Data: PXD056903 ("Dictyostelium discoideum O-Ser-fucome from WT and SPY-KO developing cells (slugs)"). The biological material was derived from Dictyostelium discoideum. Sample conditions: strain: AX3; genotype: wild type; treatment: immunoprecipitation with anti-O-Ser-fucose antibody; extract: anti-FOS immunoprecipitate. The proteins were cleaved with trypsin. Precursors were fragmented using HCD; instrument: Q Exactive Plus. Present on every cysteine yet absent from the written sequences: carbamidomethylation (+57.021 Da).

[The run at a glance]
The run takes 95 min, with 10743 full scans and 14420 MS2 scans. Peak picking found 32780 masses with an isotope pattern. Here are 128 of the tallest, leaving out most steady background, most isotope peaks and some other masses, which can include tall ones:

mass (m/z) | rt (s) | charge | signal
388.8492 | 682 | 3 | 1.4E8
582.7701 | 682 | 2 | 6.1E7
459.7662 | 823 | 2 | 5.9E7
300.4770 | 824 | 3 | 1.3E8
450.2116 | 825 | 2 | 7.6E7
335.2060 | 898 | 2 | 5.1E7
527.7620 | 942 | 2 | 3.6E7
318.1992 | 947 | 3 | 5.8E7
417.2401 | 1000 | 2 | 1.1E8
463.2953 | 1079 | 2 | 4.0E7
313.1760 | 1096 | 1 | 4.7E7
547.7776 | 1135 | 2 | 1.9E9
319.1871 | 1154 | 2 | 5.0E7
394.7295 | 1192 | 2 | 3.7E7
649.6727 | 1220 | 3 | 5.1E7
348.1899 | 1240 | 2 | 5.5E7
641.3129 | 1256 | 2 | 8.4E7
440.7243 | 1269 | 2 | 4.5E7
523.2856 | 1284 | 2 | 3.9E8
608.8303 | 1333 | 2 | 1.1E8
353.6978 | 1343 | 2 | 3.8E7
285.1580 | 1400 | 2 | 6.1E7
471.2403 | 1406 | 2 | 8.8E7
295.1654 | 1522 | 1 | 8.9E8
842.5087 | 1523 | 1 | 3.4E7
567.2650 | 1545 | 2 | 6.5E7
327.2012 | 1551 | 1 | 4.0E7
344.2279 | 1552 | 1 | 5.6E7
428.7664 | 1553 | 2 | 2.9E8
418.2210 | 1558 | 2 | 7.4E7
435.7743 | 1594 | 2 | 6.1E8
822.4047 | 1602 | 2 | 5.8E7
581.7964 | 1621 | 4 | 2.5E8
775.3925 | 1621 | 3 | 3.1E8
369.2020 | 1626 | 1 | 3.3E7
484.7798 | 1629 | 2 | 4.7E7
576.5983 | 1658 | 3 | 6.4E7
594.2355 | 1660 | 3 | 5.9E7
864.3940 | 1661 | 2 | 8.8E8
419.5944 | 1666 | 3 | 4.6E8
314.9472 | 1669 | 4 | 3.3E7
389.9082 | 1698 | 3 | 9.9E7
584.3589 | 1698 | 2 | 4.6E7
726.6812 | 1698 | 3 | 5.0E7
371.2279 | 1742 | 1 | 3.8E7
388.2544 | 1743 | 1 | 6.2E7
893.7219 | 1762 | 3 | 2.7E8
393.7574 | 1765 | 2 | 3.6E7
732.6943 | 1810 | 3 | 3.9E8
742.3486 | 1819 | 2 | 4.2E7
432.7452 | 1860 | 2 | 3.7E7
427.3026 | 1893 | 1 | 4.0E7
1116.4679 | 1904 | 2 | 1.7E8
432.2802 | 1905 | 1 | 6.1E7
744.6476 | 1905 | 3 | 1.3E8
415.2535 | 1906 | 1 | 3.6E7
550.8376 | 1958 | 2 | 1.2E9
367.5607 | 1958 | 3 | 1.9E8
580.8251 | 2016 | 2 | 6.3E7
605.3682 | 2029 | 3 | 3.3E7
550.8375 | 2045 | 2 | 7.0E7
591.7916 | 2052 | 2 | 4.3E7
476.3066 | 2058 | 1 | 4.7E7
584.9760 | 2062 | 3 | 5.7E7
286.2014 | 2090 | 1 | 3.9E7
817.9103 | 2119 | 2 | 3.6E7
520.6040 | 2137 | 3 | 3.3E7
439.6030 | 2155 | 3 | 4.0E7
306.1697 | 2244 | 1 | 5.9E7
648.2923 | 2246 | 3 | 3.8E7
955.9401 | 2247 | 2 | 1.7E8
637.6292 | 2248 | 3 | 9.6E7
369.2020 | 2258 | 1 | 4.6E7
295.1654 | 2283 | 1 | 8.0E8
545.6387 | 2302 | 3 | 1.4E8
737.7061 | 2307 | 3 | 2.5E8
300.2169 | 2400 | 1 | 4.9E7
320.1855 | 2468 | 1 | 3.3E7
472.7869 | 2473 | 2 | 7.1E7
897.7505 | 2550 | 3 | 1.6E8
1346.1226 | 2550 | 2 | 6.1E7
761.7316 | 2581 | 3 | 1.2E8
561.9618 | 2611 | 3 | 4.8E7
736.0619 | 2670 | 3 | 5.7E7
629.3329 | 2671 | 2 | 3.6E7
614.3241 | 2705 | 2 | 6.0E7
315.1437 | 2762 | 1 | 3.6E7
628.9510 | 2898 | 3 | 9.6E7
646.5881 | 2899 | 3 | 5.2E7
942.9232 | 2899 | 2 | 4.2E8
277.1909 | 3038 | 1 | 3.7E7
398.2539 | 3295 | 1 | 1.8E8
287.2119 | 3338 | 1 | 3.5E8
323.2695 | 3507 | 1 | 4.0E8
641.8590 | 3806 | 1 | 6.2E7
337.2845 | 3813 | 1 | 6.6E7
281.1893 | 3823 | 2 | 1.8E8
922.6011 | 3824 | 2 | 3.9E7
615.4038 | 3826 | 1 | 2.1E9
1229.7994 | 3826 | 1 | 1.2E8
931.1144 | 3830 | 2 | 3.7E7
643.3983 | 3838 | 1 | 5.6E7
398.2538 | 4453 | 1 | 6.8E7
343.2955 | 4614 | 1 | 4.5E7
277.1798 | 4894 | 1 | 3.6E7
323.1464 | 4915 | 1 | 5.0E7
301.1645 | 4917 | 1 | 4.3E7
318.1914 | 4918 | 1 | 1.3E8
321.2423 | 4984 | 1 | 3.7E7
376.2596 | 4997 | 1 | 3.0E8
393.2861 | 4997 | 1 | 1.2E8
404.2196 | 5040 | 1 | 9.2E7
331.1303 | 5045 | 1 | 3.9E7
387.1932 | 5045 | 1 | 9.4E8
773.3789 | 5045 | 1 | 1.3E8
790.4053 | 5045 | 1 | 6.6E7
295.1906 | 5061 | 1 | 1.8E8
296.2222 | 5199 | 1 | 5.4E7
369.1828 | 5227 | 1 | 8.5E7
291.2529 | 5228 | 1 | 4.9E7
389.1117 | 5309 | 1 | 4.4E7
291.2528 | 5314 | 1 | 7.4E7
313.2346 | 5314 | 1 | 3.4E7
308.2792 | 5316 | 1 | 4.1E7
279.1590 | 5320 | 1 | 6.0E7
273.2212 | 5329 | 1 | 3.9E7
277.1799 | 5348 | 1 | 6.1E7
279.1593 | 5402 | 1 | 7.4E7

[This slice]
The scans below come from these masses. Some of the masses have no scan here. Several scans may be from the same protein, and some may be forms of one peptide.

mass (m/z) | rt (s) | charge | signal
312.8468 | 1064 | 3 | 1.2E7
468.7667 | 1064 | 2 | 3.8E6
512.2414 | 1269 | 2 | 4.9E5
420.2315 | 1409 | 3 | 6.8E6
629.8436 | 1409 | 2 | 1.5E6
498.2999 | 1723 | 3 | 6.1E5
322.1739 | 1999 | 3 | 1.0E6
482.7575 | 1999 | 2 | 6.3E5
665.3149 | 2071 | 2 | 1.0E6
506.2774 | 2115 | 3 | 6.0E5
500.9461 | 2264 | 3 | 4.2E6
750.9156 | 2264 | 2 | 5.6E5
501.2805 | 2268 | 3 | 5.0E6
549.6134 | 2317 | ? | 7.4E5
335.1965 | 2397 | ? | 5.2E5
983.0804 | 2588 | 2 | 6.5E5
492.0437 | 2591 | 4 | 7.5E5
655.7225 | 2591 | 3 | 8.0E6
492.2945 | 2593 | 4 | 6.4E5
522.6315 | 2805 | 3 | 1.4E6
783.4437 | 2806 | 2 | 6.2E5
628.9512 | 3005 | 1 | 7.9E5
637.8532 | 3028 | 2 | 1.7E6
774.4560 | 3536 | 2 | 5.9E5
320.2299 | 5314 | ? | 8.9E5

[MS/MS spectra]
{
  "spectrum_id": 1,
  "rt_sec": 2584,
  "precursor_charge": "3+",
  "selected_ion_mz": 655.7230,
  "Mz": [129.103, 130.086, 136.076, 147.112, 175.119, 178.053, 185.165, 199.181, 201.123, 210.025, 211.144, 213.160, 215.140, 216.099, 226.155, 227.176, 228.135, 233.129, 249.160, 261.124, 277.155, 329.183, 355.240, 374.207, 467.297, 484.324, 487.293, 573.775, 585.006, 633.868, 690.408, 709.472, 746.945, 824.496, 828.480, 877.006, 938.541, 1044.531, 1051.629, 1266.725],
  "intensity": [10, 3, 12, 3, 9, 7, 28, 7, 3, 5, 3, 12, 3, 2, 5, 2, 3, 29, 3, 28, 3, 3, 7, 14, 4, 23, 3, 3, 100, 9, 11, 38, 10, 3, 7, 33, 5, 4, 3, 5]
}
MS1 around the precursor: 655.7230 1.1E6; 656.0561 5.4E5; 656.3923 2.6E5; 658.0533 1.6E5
Sequence: VIPYLINTLNDPKPLVR
Confidence: confident
Peaks accounted for: 585.006 y15³⁺, 709.472 y6, 877.006 y15²⁺, 233.129 PY-CO internal, 261.124 PY internal, 185.165 a2, 484.324 y4, 374.207 IPY internal, 213.160 b2, 136.076 immonium Y, 690.408 y12²⁺, 746.945 y13²⁺, 633.868 y11²⁺, 175.119 y1, 355.240 y6²⁺, 199.181 LI-CO internal, 828.480 y14²⁺, 1266.725 y11, 226.155 PK internal, 938.541 y8, 467.297 y4-NH3, 249.160 YL-CO internal, 329.183 INT internal, 211.144 IP internal, 277.155 YL internal, 228.135 IN internal, 824.496 y7, 1051.629 y9, 487.293 IPYL internal, 215.140 TL internal, 216.099 NT internal, 227.176 LI internal

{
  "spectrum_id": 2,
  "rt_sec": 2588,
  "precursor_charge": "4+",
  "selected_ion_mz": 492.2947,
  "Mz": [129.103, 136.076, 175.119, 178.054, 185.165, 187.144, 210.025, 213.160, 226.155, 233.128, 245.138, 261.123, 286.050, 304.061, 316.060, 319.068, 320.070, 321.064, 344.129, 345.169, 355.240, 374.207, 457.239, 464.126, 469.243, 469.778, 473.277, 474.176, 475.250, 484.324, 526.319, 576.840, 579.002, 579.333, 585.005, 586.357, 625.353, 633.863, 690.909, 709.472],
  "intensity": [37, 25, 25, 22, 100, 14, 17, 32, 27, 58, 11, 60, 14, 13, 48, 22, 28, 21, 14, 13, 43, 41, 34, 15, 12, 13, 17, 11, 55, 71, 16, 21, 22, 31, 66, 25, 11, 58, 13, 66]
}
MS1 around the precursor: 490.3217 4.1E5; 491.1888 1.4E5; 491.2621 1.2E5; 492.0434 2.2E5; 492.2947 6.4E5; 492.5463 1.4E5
Sequence: VIPYLINTLNDPKPLVR isolated at M+1
Confidence: confident
Peaks accounted for: 185.165 a2, 484.324 y4, 709.472 y6, 585.005 y15³⁺, 261.123 PY internal, 633.863 y11²⁺, 233.128 PY-CO internal, 355.240 y6²⁺, 374.207 IPY internal, 213.160 b2, 226.155 PK internal, 586.357 b5, 136.076 immonium Y, 175.119 y1, 576.840 y10²⁺, 473.277 b4, 526.319 y9²⁺, 469.778 y8²⁺, 625.353 y11-NH3²⁺

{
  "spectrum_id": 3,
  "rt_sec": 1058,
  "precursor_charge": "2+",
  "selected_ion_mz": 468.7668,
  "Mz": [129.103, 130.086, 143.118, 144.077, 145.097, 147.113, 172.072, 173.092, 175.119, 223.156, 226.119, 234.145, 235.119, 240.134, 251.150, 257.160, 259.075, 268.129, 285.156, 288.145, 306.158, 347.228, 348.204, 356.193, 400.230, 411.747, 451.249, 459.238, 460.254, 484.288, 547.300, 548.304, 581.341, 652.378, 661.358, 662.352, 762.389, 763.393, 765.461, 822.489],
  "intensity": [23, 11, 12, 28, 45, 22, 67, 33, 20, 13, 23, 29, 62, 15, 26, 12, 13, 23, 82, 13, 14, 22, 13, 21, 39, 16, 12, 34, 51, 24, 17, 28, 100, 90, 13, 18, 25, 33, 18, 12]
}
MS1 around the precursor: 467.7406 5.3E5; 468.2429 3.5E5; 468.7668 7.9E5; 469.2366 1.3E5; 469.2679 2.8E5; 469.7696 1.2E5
Sequence: NGLAPHLSK
Confidence: confident
Peaks accounted for: 581.341 y5, 652.378 y6, 285.156 b3, 172.072 b2, 235.119 PH internal, 460.254 prec-NH3²⁺, 234.145 y2, 144.077 a2, 251.150 HL internal, 484.288 y4, 129.103 y1-H2O, 268.129 b3-NH3, 347.228 y3, 147.113 y1, 356.193 b4, 765.461 y7, 411.747 y8²⁺, 306.158 APH internal, 223.156 HL-CO internal, 348.204 PHL internal, 257.160 a3, 822.489 y8, 130.086 y1-NH3

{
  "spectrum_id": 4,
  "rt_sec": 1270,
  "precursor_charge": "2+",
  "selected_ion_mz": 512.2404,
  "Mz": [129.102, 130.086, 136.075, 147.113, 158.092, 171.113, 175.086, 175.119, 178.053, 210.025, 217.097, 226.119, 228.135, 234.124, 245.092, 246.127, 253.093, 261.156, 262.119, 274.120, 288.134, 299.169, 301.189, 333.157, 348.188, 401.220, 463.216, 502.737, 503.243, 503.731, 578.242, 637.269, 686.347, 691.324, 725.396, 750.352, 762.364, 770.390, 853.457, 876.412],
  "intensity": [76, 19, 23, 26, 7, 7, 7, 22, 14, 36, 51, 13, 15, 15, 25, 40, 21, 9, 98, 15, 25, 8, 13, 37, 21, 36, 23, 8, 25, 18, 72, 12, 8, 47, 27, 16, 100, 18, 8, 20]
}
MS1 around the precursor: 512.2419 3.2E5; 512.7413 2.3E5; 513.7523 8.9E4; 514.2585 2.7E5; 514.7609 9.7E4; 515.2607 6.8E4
Sequence: FNALDDSNK
Confidence: confident
Peaks accounted for: 762.364 y7, 262.119 b2, 129.102 y1-H2O, 578.242 y5, 691.324 y6, 333.157 b3, 147.113 y1, 245.092 b2-NH3, 463.216 y4, 348.188 y3, 876.412 y8, 130.086 y1-NH3, 503.731 prec-NH3²⁺, 234.124 a2, 261.156 y2, 299.169 NAL internal

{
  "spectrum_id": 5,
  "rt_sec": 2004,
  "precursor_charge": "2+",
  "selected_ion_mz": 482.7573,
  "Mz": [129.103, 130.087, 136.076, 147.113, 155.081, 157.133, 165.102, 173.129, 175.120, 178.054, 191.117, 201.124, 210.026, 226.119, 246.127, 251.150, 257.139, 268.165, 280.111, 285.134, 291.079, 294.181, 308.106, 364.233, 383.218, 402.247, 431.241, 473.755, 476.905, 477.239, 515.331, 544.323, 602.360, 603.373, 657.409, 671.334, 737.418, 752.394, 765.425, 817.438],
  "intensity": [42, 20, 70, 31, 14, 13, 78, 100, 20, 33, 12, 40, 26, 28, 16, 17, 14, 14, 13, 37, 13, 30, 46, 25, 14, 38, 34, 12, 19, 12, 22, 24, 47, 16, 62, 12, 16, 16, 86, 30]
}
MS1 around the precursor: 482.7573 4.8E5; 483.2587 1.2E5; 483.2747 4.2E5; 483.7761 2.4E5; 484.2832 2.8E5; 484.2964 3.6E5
Sequence: FCLIHFK
Confidence: confident
Peaks accounted for: 657.409 y5, 308.106 b2, 129.103 y1-H2O, 431.241 y3, 147.113 y1, 294.181 y2, 817.438 y6, 364.233 LIH internal, 544.323 y4, 130.087 y1-NH3, 280.111 a2, 671.334 b5, 473.755 prec-H2O²⁺

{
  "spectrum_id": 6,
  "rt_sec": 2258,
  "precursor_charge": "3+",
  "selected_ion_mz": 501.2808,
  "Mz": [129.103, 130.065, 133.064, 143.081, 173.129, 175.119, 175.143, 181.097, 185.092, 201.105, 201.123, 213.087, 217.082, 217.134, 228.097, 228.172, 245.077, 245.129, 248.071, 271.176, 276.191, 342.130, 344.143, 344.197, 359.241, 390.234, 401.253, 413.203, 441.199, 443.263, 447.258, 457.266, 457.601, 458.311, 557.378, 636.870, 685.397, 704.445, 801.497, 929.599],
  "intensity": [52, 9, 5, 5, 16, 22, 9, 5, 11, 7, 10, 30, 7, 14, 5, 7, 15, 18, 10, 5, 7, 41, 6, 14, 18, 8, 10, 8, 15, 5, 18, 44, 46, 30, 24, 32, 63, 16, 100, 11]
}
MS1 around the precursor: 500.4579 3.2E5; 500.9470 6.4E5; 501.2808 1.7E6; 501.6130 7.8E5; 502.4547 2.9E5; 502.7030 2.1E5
Sequence: MPDEVKPFVVAIR isolated at M+1
Confidence: confident
Peaks accounted for: 801.497 y7, 685.397 y12²⁺, 457.601 y12³⁺ iso1, 457.266 y12³⁺, 342.130 PDE internal, 636.870 y11²⁺, 213.087 PD internal, 458.311 y4, 557.378 y5, 175.119 y1, 359.241 y3, 245.129 PF internal, 704.445 y6, 441.199 PDEV internal, 245.077 DE internal, 344.197 PFV internal, 217.134 PF-CO internal, 185.092 PD-CO internal, 929.599 y8, 401.253 y7²⁺, 201.105 a2, 217.082 DE-CO internal, 228.172 VK internal, 344.143 DEV internal, 443.263 PFVV internal, 271.176 y2-NH3

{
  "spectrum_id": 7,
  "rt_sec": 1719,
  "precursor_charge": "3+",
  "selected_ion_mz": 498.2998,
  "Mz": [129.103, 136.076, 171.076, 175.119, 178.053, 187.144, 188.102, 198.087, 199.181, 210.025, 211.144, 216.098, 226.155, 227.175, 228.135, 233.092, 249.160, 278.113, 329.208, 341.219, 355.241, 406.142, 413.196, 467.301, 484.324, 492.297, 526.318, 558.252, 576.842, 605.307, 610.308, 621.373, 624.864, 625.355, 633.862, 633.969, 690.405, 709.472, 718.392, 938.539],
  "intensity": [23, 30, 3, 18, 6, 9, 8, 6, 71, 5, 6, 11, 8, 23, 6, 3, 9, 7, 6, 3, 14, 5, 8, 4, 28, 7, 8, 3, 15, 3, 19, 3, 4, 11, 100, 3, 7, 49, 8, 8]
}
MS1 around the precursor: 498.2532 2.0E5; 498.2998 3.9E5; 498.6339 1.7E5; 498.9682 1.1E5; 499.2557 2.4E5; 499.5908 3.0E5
Compared with scan 1, this peptide measures about 472.27 Da lighter. Shared peaks include that scan's y1, y4, y6, y6²⁺, y8, y11²⁺ and y12²⁺.
Sequence: LINTLNDPKPLVR
Confidence: confident
Peaks accounted for: 633.862 y11²⁺, 199.181 a2, 709.472 y6, 484.324 y4, 227.175 b2, 175.119 y1, 576.842 y10²⁺, 355.241 y6²⁺, 625.355 y11-NH3²⁺, 216.098 NT internal, 938.539 y8, 188.102 NT-CO internal, 226.155 PK internal, 526.318 y9²⁺, 492.297 prec-H2O³⁺, 690.405 y12²⁺, 228.135 IN internal, 211.144 PL internal, 198.087 NT-H2O internal, 467.301 y4-NH3, 341.219 b3

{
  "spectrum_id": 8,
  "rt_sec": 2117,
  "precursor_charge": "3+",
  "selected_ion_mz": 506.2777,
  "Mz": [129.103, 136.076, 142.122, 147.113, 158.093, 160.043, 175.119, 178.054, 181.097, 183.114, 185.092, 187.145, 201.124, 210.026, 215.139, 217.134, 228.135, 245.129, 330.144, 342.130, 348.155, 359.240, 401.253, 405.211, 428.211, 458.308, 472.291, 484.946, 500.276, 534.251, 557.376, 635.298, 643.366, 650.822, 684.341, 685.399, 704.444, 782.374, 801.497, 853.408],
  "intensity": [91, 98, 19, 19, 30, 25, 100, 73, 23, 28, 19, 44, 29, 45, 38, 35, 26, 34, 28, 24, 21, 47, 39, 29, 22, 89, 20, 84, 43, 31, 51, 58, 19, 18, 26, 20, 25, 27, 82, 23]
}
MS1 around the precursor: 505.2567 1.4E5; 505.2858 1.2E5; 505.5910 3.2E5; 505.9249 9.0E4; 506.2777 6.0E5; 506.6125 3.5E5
Sequence: M[Oxidation]PDEVKPFVVAIR
Confidence: confident
Peaks accounted for: 175.119 y1, 458.308 y4, 484.946 prec-CH4SO³⁺, 801.497 y7, 557.376 y5, 359.240 y3, 500.276 prec-H2O³⁺, 401.253 y7²⁺, 158.093 y1-NH3, 704.444 y6, 342.130 PDE internal, 181.097 b2-CH4SO, 685.399 y12²⁺, 472.291 VKPF internal

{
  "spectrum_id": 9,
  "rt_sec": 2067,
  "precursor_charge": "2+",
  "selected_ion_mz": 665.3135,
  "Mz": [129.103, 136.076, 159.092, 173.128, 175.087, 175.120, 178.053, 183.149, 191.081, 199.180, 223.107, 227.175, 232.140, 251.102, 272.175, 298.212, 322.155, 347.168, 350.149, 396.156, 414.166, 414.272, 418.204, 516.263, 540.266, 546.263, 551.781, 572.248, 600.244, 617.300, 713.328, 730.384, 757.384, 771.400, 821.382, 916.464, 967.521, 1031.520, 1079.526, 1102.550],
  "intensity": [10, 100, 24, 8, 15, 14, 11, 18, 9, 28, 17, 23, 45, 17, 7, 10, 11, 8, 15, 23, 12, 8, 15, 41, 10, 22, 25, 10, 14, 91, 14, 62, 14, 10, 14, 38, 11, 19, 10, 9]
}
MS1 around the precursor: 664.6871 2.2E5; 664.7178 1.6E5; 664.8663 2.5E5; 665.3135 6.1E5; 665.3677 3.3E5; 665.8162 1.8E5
Sequence: YSYWIAQADGR
Confidence: confident
Peaks accounted for: 136.076 immonium Y, 617.300 y6, 730.384 y7, 232.140 y2, 916.464 y8, 159.092 immonium W, 396.156 b3-H2O, 546.263 y5, 223.107 a2, 251.102 b2, 418.204 y4, 350.149 YW internal, 175.120 y1, 600.244 b4, 713.328 b5, 414.166 b3, 322.155 YW-CO internal, 1079.526 y9, 572.248 a4, 540.266 y9²⁺, 347.168 y3

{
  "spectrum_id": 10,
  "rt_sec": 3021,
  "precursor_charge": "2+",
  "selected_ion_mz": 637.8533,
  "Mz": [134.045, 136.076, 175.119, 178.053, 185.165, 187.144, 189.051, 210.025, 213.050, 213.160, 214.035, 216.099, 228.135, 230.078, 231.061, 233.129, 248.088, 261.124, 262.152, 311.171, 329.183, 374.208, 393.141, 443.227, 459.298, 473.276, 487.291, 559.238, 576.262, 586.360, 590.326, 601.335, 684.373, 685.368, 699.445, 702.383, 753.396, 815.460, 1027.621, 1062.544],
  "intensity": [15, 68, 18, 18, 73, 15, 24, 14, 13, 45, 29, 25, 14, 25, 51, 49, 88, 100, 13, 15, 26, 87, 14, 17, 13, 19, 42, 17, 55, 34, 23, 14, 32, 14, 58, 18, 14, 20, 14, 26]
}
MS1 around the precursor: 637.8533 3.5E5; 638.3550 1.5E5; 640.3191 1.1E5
Compared with scan 1, the neutral mass is about 690.46 Da lighter. Recurring here: that scan's b2. Moved by the same mass: scan 1's y7 to 134.045 (y1 here), y8 to 248.088 (y2 here), y11 to 576.262 (y5 here).
Sequence: VIPYLINTLND
Confidence: confident
Peaks accounted for: 261.124 PY internal, 248.088 y2, 374.208 IPY internal, 185.165 a2, 136.076 immonium Y, 699.445 b6, 576.262 y5, 231.061 y2-NH3, 233.129 PY-CO internal, 213.160 b2, 487.291 IPYL internal, 586.360 b5, 1062.544 y9, 329.183 INT internal, 230.078 y2-H2O, 216.099 NT internal, 473.276 b4, 702.383 PYLINT internal, 559.238 y5-NH3, 443.227 NTLN internal, 311.171 INT-H2O internal, 134.045 y1, 601.335 PYLIN internal, 228.135 IN internal, 1027.621 b9

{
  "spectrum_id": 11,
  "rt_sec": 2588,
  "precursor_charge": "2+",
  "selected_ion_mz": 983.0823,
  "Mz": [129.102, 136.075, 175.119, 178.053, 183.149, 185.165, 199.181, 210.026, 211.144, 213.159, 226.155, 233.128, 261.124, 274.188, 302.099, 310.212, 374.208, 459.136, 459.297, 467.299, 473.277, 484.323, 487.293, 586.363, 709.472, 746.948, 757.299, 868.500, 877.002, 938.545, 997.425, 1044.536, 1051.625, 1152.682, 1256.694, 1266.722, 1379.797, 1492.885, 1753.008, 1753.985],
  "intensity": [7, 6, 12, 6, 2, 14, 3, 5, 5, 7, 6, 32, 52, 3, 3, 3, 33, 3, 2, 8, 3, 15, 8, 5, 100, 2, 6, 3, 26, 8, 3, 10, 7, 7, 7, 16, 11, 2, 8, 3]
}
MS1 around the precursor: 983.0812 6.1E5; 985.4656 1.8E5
The same neutral mass as scan 1, in a different charge state and at about the same time. Recurring here: scan 1's y1, y4, y6, y8, y9, y11, y13²⁺ and y15²⁺.
Sequence: VIPYLINTLNDPKPLVR
Confidence: confident
Peaks accounted for: 709.472 y6, 261.124 PY internal, 374.208 IPY internal, 233.128 PY-CO internal, 877.002 y15²⁺, 1266.722 y11, 484.323 y4, 185.165 a2, 175.119 y1, 1379.797 y12, 1753.008 y15, 467.299 y4-NH3, 487.293 IPYL internal, 938.545 y8, 213.159 b2, 1051.625 y9, 1152.682 y10, 1256.694 b11, 136.075 immonium Y, 226.155 PK internal, 586.363 b5, 211.144 IP internal, 868.500 y15-NH3²⁺, 310.212 b3, 274.188 y2, 473.277 b4, 1492.885 y13, 183.149 IP-CO internal, 746.948 y13²⁺

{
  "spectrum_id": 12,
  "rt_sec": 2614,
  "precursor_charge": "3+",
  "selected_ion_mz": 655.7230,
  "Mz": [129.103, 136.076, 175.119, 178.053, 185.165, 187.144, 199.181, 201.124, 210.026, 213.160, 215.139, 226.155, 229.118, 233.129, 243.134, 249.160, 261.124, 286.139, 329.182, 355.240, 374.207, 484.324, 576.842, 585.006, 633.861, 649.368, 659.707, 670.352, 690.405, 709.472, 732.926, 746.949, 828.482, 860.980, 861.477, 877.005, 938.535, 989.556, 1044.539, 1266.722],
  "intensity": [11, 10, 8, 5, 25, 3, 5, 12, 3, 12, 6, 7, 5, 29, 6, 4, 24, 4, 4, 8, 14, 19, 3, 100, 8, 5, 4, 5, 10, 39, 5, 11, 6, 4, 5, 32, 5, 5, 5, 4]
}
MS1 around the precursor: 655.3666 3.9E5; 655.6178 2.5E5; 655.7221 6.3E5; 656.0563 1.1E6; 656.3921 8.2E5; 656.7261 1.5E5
Same precursor as scan 1. Shared peaks include that scan's y8, y11, y11²⁺, y12²⁺, y13²⁺, y14²⁺, y15²⁺ and y15³⁺.
Sequence: VIPYLINTLNDPKPLVR
Confidence: confident
Peaks accounted for: 585.006 y15³⁺, 709.472 y6, 877.005 y15²⁺, 233.129 PY-CO internal, 185.165 a2, 261.124 PY internal, 484.324 y4, 374.207 IPY internal, 213.160 b2, 746.949 y13²⁺, 136.076 immonium Y, 690.405 y12²⁺, 355.240 y6²⁺, 175.119 y1, 633.861 y11²⁺, 226.155 PK internal, 215.139 TL internal, 828.482 y14²⁺, 938.535 y8, 1266.722 y11, 329.182 INT internal, 187.144 TL-CO internal, 576.842 y10²⁺

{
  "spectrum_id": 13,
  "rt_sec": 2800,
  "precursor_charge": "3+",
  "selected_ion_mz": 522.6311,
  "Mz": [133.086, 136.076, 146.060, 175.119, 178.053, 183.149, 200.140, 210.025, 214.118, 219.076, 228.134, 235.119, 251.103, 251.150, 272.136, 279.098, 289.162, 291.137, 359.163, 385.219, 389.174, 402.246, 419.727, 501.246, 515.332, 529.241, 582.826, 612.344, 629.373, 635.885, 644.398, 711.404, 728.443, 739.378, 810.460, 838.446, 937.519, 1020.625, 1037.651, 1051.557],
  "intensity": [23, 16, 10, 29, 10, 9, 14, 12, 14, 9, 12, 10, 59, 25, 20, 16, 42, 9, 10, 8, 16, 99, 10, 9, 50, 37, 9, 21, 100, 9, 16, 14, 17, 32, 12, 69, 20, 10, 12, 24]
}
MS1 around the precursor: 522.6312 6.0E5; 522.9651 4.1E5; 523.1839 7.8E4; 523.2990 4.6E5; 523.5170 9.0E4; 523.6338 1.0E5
Sequence: DYLHPLVVNLLNR
Confidence: confident
Peaks accounted for: 629.373 y5, 402.246 y3, 838.446 b7, 251.103 a2, 515.332 y4, 289.162 y2, 529.241 b4, 739.378 b6, 175.119 y1, 251.150 LH internal, 1051.557 b9, 612.344 y5-NH3, 272.136 y2-NH3, 937.519 b8, 728.443 y6, 136.076 immonium Y, 644.398 y11²⁺, 279.098 b2, 200.140 NL-CO internal, 214.118 VN internal, 1037.651 y9, 228.134 NL internal, 235.119 HP internal, 419.727 b7²⁺, 1020.625 y9-NH3, 501.246 a4, 582.826 b10²⁺, 635.885 y11-NH3²⁺, 385.219 y3-NH3

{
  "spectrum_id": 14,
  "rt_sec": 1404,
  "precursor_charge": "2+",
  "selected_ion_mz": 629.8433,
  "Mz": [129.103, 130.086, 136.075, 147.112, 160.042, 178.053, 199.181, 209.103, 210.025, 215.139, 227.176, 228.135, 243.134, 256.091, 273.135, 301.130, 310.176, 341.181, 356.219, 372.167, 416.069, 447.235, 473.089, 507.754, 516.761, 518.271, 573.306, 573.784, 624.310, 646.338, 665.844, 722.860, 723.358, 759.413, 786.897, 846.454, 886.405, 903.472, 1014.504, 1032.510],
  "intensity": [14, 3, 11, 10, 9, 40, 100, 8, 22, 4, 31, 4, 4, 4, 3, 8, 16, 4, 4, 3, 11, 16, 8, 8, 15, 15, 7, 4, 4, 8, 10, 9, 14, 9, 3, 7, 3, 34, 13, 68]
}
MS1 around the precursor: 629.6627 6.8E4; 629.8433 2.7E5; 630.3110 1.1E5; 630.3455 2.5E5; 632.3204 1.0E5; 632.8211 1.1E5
Sequence: LIEGSLQAHYK
Confidence: confident
Peaks accounted for: 199.181 a2, 1032.510 y9, 903.472 y8, 227.176 b2, 447.235 y3, 310.176 y2, 518.271 y4, 516.761 y9²⁺, 129.103 y1-H2O, 1014.504 y9-H2O, 136.075 immonium Y, 147.112 y1, 759.413 y6, 646.338 y5, 507.754 y9-H2O²⁺, 209.103 AH internal, 301.130 HY internal, 846.454 y7, 573.306 y10²⁺, 243.134 IE internal, 215.139 IE-CO internal, 356.219 b3, 130.086 y1-NH3, 273.135 HY-CO internal, 372.167 AHY internal

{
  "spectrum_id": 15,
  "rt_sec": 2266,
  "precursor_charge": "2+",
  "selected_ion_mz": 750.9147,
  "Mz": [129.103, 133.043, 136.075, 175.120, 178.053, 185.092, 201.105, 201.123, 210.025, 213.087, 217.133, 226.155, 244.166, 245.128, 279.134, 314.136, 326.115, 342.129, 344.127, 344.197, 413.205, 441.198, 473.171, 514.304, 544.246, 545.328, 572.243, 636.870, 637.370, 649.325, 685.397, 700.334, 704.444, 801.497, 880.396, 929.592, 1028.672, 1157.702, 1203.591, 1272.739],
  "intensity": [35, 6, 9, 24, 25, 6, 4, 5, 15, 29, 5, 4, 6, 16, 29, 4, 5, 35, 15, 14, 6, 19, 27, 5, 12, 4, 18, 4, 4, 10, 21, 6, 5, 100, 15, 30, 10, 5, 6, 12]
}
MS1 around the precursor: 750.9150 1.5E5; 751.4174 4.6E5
Relative to scan 8, this peptide measures about 16.00 Da lighter. Shared peaks include scan 8's y1, y6, y7 and y12²⁺.
Sequence: MPDEVKPFVVAIR
Confidence: confident
Peaks accounted for: 801.497 y7, 342.129 PDE internal, 929.592 y8, 213.087 PD internal, 473.171 b4, 175.120 y1, 685.397 y12²⁺, 441.198 PDEV internal, 572.243 b5, 245.128 PF internal, 344.127 b3, 344.197 PFV internal, 544.246 a5, 1272.739 y11, 1028.672 y9, 700.334 b6, 185.092 PD-CO internal, 514.304 PFVVA internal, 1157.702 y10, 217.133 PF-CO internal, 704.444 y6, 326.115 b3-H2O, 226.155 KP internal, 637.370 y11²⁺ iso1, 201.105 a2, 636.870 y11²⁺

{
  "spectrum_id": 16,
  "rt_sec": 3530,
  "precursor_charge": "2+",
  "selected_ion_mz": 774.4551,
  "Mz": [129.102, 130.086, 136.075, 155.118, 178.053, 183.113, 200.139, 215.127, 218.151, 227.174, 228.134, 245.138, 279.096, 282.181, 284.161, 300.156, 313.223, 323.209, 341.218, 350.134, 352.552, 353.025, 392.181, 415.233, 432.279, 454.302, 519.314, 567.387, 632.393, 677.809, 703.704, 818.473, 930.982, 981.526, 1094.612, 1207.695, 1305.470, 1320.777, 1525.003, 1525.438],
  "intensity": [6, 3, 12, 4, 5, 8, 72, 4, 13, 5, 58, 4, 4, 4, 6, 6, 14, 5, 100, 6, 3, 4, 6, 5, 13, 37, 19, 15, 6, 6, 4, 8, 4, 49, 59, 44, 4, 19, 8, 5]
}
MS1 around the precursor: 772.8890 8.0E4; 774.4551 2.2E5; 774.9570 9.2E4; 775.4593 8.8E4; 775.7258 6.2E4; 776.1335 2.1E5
Sequence: NLLILYDAISTLAK
Confidence: confident
Peaks accounted for: 341.218 b3, 200.139 a2, 1094.612 y10, 228.134 b2, 981.526 y9, 1207.695 y11, 454.302 b4, 1320.777 y12, 519.314 y5, 567.387 b5, 313.223 a3, 432.279 y4, 218.151 y2, 136.075 immonium Y, 129.102 y1-H2O, 300.156 DAI internal, 632.393 y6, 392.181 LYD internal, 350.134 YDA internal, 323.209 b3-H2O, 227.174 LL internal, 279.096 YD internal, 130.086 y1-NH3

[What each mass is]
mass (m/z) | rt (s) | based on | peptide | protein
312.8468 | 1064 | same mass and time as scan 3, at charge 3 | NGLAPHLSK | tnpo
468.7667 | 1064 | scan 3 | NGLAPHLSK | tnpo
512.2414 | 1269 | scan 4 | FNALDDSNK | tnpo
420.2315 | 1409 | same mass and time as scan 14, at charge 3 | LIEGSLQAHYK | tnpo
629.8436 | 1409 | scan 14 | LIEGSLQAHYK | tnpo
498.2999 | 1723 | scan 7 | LINTLNDPKPLVR | tnpo
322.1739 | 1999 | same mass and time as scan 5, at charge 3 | FCLIHFK | tnpo
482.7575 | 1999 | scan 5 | FCLIHFK | tnpo
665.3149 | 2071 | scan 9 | YSYWIAQADGR | tnpo
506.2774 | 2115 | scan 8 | M[Oxidation]PDEVKPFVVAIR | tnpo
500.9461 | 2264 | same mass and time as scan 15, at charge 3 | MPDEVKPFVVAIR | tnpo
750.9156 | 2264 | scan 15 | MPDEVKPFVVAIR | tnpo
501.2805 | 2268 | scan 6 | MPDEVKPFVVAIR isolated at M+1 | tnpo
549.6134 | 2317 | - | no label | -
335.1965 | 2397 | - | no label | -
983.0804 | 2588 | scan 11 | VIPYLINTLNDPKPLVR | tnpo
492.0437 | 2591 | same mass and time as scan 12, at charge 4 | VIPYLINTLNDPKPLVR | tnpo
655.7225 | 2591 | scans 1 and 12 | VIPYLINTLNDPKPLVR | tnpo
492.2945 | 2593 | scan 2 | VIPYLINTLNDPKPLVR isolated at M+1 | tnpo
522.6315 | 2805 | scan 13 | DYLHPLVVNLLNR | tnpo
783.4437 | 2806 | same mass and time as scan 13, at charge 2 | DYLHPLVVNLLNR | tnpo
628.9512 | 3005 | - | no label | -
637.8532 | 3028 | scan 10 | VIPYLINTLND | tnpo
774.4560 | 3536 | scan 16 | NLLILYDAISTLAK | tnpo
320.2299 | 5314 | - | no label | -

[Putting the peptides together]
- Scans 1, 2, 3, 4, 5, 6, 7, 8, 9, 10, 11, 12, 13, 14, 15 and 16: 11 peptides of Transportin (tnpo, Q55CQ7). These scans cover residues 464-489, 499-522, 571-584, 607-615, 649-659, 733-739 and 775-787 of its 931 residues.